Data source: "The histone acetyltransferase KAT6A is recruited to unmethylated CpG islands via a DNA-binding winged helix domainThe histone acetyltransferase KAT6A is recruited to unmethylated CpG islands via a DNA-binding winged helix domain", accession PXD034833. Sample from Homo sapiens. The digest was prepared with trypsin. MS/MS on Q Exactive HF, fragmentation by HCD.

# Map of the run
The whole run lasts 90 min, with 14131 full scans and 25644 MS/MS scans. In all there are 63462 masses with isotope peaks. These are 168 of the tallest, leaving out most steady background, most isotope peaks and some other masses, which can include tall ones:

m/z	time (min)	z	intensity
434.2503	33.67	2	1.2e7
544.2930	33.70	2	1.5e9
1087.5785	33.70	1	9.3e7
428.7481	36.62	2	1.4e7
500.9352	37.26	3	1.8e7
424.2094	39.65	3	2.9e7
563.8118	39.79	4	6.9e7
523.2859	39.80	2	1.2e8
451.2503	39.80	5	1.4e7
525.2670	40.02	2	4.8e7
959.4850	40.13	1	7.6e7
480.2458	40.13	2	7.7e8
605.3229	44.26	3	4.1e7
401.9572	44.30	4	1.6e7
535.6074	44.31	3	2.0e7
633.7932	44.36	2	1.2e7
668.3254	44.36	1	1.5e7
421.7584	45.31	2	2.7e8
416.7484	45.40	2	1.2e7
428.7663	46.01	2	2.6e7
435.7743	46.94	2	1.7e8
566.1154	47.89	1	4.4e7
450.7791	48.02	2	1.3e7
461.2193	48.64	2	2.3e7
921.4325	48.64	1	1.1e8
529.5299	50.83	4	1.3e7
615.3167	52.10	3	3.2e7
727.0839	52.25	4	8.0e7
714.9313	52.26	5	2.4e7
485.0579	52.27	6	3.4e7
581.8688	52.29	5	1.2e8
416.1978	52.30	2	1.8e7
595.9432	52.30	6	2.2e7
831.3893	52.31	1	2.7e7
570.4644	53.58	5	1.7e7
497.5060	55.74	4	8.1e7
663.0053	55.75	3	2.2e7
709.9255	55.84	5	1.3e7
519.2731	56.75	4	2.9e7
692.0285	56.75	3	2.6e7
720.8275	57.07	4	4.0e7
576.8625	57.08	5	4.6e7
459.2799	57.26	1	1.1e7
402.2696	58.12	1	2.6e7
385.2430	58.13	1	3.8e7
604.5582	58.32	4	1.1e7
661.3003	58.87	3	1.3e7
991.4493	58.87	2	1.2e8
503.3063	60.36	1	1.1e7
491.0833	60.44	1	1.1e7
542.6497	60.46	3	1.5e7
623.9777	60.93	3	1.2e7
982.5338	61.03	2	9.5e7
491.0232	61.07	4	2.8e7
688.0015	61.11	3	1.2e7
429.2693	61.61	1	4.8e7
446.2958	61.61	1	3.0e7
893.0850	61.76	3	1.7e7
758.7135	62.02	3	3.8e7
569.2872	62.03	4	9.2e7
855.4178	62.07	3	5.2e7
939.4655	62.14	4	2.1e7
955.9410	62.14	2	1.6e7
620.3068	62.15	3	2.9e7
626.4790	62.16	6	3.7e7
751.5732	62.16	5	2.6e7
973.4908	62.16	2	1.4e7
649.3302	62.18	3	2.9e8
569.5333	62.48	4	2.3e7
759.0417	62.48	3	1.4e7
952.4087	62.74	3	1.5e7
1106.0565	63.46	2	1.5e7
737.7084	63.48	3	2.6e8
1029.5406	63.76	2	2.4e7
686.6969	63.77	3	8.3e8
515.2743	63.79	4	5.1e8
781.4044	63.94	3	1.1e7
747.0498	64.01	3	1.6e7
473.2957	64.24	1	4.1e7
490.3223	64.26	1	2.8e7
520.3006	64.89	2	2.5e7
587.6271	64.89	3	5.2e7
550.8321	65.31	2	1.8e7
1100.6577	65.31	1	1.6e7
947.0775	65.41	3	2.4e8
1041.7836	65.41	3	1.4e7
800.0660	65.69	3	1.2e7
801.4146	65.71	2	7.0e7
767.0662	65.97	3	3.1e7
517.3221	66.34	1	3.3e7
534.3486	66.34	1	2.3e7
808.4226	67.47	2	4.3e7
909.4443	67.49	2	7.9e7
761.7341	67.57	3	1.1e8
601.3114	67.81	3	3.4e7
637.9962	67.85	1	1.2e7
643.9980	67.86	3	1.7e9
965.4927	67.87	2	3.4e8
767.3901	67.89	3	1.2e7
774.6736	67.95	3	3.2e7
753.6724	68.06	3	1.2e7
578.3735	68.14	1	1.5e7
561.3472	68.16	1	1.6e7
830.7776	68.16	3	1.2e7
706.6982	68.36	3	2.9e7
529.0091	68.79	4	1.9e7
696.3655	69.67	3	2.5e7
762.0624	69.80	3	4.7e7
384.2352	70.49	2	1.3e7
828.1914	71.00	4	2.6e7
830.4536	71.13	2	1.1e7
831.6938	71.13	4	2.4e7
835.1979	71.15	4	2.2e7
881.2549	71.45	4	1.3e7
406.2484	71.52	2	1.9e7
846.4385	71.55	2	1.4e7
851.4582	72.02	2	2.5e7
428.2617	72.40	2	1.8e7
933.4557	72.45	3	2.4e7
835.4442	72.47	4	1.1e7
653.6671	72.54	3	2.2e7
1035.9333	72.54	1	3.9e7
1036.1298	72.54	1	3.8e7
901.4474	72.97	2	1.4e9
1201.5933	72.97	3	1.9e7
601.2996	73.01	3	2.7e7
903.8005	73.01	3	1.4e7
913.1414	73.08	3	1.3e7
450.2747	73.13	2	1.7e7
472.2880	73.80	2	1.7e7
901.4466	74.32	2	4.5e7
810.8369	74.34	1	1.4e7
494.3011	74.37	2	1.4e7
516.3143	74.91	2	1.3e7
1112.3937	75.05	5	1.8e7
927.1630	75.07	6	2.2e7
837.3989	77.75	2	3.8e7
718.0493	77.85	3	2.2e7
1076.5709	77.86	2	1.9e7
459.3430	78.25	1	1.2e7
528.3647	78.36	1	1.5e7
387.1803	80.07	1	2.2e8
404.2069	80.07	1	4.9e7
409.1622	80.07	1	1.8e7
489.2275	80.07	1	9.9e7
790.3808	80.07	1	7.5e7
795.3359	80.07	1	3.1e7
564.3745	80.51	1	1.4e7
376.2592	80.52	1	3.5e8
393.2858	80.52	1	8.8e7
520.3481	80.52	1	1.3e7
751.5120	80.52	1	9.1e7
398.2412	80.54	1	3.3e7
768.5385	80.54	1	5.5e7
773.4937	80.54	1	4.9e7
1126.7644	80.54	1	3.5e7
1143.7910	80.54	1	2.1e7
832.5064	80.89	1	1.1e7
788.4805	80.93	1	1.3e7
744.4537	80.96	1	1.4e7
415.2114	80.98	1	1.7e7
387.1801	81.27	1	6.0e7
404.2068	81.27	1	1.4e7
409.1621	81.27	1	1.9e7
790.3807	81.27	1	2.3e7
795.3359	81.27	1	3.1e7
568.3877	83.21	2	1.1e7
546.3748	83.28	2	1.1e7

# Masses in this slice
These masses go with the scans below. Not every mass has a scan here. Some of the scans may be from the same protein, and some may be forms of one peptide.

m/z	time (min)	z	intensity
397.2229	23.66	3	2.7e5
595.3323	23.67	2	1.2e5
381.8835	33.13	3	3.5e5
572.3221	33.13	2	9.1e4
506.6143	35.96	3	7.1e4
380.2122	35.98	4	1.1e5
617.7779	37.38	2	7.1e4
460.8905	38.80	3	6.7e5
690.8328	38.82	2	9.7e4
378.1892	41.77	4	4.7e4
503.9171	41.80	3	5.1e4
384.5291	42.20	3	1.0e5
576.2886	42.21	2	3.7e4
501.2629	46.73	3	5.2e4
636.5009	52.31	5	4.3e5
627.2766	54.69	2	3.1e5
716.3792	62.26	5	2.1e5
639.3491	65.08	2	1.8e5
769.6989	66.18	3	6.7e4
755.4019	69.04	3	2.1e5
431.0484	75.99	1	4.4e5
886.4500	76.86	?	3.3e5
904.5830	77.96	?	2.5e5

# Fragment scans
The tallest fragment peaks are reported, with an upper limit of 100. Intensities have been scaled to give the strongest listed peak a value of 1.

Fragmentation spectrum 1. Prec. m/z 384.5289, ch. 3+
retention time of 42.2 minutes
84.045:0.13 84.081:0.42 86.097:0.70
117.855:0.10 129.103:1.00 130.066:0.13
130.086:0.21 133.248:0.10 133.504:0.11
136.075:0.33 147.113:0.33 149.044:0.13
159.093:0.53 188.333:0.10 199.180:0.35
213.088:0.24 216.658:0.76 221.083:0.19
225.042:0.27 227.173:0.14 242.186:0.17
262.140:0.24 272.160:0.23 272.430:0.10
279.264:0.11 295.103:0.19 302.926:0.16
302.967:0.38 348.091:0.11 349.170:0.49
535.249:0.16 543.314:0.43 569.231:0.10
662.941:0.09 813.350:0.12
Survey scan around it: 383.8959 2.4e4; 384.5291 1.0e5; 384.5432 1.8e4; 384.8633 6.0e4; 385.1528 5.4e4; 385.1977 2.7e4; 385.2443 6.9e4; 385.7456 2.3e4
Best candidate: LKPDYWSDK (99%)
Fragment ions: [(147.113, "y1 +K"), (262.140, "y2 +D"), (349.170, "y3 +S"), (535.249, "y4 +W"), (813.350, "y6 +DY"), (242.186, "b2 +LK"), (129.103, "y1-H2O"), (130.086, "y1-NH3"), (84.081, "immonium K-NH3"), (86.097, "immonium L/I"), (136.075, "immonium Y"), (159.093, "immonium W")]

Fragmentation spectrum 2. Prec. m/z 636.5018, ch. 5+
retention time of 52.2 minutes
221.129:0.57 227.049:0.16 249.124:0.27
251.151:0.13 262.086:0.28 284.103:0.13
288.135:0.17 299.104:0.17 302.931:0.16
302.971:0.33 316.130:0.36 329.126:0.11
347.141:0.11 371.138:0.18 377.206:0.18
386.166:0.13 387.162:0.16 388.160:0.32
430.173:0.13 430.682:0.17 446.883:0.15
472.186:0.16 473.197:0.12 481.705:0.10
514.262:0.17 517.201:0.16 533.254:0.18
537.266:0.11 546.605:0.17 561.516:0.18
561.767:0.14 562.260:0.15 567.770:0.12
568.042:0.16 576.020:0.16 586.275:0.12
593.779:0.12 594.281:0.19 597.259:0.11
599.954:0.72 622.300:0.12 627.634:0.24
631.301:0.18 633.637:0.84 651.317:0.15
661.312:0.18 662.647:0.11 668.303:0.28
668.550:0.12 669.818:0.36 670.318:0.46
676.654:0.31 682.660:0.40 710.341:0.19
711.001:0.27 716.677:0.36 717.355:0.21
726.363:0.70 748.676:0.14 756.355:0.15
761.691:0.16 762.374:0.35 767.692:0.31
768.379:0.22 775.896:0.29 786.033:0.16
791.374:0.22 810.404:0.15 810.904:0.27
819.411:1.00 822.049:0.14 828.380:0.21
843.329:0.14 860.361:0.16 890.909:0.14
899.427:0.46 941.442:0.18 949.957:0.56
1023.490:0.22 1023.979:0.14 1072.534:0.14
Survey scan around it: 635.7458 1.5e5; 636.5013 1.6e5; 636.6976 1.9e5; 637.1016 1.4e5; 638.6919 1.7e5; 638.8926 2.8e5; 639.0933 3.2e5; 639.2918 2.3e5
Best candidate: none found

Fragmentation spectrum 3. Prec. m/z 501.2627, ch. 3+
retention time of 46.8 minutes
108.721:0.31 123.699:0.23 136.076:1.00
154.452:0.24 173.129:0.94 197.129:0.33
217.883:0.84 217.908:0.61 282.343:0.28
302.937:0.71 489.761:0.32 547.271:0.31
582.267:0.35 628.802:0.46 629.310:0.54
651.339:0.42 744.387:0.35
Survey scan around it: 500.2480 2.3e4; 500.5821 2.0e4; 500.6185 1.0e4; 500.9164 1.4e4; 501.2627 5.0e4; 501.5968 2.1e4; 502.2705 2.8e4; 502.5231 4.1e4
Best candidate: AQDRTGKQDGLSPK selected as M+1 (50%)
Fragment ions: [(744.387, "y7"), (651.339, "y12(2+)"), (629.310, "b6")]

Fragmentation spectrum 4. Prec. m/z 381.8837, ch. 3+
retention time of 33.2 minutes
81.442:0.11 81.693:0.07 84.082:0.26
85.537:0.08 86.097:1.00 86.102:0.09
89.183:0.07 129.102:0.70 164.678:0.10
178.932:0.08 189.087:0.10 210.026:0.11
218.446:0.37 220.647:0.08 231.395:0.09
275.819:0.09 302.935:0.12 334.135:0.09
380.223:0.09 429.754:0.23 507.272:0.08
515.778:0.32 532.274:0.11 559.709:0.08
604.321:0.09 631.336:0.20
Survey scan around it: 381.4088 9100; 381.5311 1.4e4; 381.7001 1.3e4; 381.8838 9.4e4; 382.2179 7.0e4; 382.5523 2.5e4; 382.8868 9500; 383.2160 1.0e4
Best candidate: LGDVKVEQQK (99%)
Fragment ions: [(532.274, "y4"), (631.336, "y5 +V"), (380.223, "y6(2+) +K"), (429.754, "y7(2+) +V"), (515.778, "y9(2+) +GD"), (129.102, "y1-H2O"), (507.272, "y9-NH3(2+)"), (84.082, "immonium K-NH3"), (86.097, "immonium L/I")]

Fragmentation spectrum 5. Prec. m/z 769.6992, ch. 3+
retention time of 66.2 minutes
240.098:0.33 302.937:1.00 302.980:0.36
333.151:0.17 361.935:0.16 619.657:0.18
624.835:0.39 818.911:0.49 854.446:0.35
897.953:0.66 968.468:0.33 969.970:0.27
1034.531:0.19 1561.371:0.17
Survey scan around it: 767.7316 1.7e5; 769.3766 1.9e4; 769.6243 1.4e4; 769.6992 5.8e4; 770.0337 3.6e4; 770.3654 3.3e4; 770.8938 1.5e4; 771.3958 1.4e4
Best candidate: (-17.03)-QQEGSSASSVDLGQMFINNRR (90%)
Fragment ions: [(624.835, "y10(2+)"), (818.911, "y14(2+)"), (854.446, "y15(2+) +A"), (897.953, "y16(2+) +S"), (969.970, "y18(2+) +GS"), (240.098, "b2 +(-17.03)-QQ")]

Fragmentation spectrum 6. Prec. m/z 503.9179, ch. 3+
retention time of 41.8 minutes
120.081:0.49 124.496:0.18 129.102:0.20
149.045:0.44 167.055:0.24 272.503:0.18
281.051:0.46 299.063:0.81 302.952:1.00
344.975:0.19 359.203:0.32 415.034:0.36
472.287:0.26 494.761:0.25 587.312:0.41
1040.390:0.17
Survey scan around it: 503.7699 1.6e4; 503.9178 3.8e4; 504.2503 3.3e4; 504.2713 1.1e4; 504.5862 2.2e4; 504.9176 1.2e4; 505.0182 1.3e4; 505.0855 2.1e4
Best candidate: KKMGSDEFDISPR (90%)
Fragment ions: [(359.203, "y3 +SPR"), (472.287, "y4 +I"), (587.312, "y5 +D"), (129.102, "b2(2+) +KK"), (120.081, "immonium F")]

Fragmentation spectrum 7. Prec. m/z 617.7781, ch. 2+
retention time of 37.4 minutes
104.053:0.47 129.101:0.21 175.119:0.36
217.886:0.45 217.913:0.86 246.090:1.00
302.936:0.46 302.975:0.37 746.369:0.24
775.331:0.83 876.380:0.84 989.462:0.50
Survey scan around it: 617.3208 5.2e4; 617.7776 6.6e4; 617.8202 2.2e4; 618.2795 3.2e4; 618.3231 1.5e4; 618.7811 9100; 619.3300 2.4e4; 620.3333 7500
Best candidate: MNLTGNDQEGR (90%)
Fragment ions: [(175.119, "y1 +R"), (775.331, "y7"), (876.380, "y8 +T"), (989.462, "y9 +L"), (246.090, "b2 +MN"), (104.053, "immonium M")]

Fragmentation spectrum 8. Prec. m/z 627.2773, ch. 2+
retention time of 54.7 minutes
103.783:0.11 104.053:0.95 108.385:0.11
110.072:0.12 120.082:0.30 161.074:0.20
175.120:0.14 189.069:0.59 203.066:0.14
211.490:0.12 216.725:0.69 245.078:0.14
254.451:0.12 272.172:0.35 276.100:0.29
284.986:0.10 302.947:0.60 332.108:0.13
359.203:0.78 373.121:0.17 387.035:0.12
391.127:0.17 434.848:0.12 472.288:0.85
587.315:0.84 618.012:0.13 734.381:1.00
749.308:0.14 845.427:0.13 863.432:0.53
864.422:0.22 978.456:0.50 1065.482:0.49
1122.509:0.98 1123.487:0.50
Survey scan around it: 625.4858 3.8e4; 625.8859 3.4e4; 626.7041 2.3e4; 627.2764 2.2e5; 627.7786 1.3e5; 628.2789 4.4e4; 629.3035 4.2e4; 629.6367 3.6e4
Against scan 6, the neutral mass is about 256.19 Da lighter. The peaks in common include scan 6's y3, y4 and y5.
Best candidate: MGSDEFDISPR (99%)
Fragment ions: [(175.120, "y1 +R"), (272.172, "y2 +P"), (359.203, "y3 +S"), (472.288, "y4 +I"), (587.315, "y5 +D"), (734.381, "y6 +F"), (863.432, "y7 +E"), (978.456, "y8 +D"), (1065.482, "y9 +S"), (1122.509, "y10 +G"), (189.069, "b2 +MG"), (276.100, "b3 +S"), (391.127, "b4 +D"), (845.427, "y7-H2O"), (373.121, "b4-H2O"), (161.074, "a2"), (203.066, "internal SD"), (245.078, "internal DE"), (332.108, "internal SDE"), (104.053, "immonium M"), (120.082, "immonium F")]

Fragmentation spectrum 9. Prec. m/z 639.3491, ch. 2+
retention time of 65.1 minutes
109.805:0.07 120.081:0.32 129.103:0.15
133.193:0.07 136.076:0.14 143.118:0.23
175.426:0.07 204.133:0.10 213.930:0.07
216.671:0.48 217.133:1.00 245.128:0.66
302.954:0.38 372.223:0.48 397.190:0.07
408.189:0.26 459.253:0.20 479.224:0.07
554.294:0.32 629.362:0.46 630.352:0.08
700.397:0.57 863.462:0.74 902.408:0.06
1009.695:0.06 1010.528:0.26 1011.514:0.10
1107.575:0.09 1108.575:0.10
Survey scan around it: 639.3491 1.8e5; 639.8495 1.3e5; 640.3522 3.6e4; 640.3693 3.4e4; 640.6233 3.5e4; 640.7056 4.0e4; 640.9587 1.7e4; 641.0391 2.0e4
Best candidate: GLPFYAGLSPAGK (99%)
Fragment ions: [(204.133, "y2 +GK"), (372.223, "y4 +PA"), (459.253, "y5 +S"), (629.362, "y7 +GL"), (700.397, "y8 +A"), (863.462, "y9 +Y"), (1010.528, "y10 +F"), (1107.575, "y11 +P"), (554.294, "y11(2+)"), (129.103, "y1-H2O"), (143.118, "a2"), (630.352, "precursor-H2O(2+)"), (217.133, "internal PF-CO"), (245.128, "internal PF"), (408.189, "internal PFY"), (479.224, "internal PFYA"), (120.081, "immonium F"), (136.076, "immonium Y"), (1108.575, "y11 M+1")]

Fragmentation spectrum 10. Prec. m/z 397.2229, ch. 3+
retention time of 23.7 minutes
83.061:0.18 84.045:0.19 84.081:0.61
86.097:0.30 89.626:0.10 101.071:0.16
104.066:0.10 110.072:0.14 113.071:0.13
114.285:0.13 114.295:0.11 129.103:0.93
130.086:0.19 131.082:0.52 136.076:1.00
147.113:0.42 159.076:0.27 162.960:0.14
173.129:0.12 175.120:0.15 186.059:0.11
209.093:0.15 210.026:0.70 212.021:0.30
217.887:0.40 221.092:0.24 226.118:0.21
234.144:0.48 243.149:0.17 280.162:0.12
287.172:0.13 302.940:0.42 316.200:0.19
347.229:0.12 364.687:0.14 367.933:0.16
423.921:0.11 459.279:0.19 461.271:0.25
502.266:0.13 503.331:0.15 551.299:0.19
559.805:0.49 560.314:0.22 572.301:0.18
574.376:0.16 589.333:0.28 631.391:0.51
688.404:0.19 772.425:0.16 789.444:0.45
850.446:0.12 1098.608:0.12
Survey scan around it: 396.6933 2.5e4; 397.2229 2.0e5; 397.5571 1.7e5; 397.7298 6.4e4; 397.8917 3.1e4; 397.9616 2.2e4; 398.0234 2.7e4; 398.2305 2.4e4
Best candidate: ASNKTVQNLSK (99%)
Fragment ions: [(147.113, "y1 +K"), (234.144, "y2 +S"), (347.229, "y3 +L"), (461.271, "y4 +N"), (589.333, "y5 +Q"), (688.404, "y6 +V"), (789.444, "y7 +T"), (459.279, "y8(2+) +K"), (559.805, "y10(2+) +SN"), (159.076, "b2 +AS"), (502.266, "b5 +NKT"), (129.103, "y1-H2O"), (130.086, "y1-NH3"), (572.301, "y5-NH3"), (772.425, "y7-NH3"), (551.299, "y10-NH3(2+)"), (131.082, "a2"), (84.045, "immonium Q-NH3"), (84.081, "immonium K-NH3"), (86.097, "immonium L/I"), (101.071, "immonium Q")]

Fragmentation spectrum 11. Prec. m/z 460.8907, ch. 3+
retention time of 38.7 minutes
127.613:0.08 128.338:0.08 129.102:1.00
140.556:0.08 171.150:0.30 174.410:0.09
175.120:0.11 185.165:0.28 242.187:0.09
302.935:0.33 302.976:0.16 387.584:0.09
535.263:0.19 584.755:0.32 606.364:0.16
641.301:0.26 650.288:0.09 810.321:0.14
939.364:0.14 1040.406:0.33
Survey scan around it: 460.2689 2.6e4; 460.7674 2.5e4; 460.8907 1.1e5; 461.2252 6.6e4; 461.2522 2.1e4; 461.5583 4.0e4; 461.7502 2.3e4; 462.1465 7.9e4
Best candidate: VLKTEC(+57.02)DSWSR (99%)
Fragment ions: [(175.120, "y1 +R"), (535.263, "y4 +SWS"), (650.288, "y5 +D"), (810.321, "y6 +C(+57.02)"), (939.364, "y7 +E"), (1040.406, "y8 +T"), (584.755, "y9(2+) +K"), (641.301, "y10(2+) +L"), (185.165, "a2"), (242.187, "internal LK")]

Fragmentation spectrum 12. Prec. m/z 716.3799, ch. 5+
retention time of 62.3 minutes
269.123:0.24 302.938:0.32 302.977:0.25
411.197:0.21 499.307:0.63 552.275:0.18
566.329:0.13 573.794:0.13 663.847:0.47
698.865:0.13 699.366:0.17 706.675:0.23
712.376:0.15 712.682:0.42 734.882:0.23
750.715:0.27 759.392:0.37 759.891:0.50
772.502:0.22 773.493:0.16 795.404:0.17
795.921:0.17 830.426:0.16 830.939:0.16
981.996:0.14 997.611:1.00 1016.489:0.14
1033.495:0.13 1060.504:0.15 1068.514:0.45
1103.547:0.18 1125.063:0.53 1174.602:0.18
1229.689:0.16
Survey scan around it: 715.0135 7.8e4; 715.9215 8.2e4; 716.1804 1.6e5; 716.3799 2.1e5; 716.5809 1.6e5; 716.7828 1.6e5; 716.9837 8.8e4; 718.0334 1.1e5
Best candidate: KKDQATENTSPLNTPHTSANLVMTPQGQLLTLK selected as M+1 (60%)
Fragment ions: [(772.502, "y7"), (997.611, "y9 +PQ"), (499.307, "y9(2+)"), (1229.689, "y11 +MT"), (1016.489, "b9"), (1103.547, "b10 +S"), (552.275, "b10(2+)"), (1068.514, "b20(2+)"), (712.682, "b20(3+)"), (1125.063, "b21(2+) +L"), (1174.602, "b22(2+) +V"), (411.197, "internal PQGQ")]

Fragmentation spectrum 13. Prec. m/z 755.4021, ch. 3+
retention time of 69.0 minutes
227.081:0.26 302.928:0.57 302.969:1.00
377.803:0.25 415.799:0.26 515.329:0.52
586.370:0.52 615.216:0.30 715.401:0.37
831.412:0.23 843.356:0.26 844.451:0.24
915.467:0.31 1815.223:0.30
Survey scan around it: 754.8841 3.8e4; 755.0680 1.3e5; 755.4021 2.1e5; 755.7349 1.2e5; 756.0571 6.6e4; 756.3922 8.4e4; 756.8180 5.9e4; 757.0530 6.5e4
Best candidate: TKYLKDLVEEEAEEAGVALR selected as M+1 (60%)
Fragment ions: [(515.329, "y5"), (586.370, "y6 +A"), (715.401, "y7 +E"), (844.451, "y8 +E")]

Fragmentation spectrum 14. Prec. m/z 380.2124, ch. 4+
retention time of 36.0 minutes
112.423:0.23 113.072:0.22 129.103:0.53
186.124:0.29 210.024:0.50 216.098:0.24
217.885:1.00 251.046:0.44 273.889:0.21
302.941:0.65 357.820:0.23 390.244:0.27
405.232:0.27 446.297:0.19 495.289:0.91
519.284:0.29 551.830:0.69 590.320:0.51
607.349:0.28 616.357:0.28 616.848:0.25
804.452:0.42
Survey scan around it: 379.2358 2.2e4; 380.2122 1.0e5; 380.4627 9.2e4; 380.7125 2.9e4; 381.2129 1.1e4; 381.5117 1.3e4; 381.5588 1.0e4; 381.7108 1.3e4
Best candidate: AGGTEIGKTLAEKSR (99%)
Fragment ions: [(390.244, "y3 +KSR"), (519.284, "y4 +E"), (590.320, "y5 +A"), (804.452, "y7 +TL"), (495.289, "y9(2+) +GK"), (551.830, "y10(2+) +I"), (616.357, "y11(2+) +E"), (607.349, "y11-H2O(2+)"), (186.124, "internal GK"), (216.098, "internal GGT")]

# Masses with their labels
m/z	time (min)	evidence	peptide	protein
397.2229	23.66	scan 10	ASNKTVQNLSK	MGA
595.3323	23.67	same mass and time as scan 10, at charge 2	ASNKTVQNLSK	MGA
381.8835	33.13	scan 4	LGDVKVEQQK	MGA
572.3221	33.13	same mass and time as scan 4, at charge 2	LGDVKVEQQK	MGA
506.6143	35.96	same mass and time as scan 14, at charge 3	AGGTEIGKTLAEKSR	ZRANB2
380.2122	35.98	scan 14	AGGTEIGKTLAEKSR	ZRANB2
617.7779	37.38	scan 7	MNLTGNDQEGR	MGA
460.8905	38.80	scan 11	VLKTEC(+57.02)DSWSR	MGA
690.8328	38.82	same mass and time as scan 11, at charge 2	VLKTEC(+57.02)DSWSR	MGA
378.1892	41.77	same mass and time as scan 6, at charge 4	KKMGSDEFDISPR	MGA
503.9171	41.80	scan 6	KKMGSDEFDISPR	MGA
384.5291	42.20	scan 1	LKPDYWSDK	MGA
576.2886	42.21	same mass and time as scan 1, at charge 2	LKPDYWSDK	MGA
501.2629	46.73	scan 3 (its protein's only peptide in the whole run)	AQDRTGKQDGLSPK selected as M+1 (uncertain)	SH3PXD2B, if the peptide is right (rests on one peptide)
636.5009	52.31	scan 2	unknown	-
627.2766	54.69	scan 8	MGSDEFDISPR	MGA
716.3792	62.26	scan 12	KKDQATENTSPLNTPHTSANLVMTPQGQLLTLK selected as M+1 (uncertain)	MGA, if the peptide is right
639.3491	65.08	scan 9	GLPFYAGLSPAGK	MGA
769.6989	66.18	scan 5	(-17.03)-QQEGSSASSVDLGQMFINNRR	MGA
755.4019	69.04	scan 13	TKYLKDLVEEEAEEAGVALR selected as M+1 (uncertain)	IRAK1, if the peptide is right
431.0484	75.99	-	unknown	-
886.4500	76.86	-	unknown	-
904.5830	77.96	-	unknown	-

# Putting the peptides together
- Scans 1, 4, 5, 6, 7, 8, 9, 10 and 11: 9 peptides of MAX gene-associated protein (MGA, Q8IWI9). These scans cover residues 1449-1461, 2093-2103, 2109-2118, 2236-2246, 2405-2413, 2531-2543, 2547-2567 and 3028-3038 of its 3065 residues. Scan 12 may belong here too.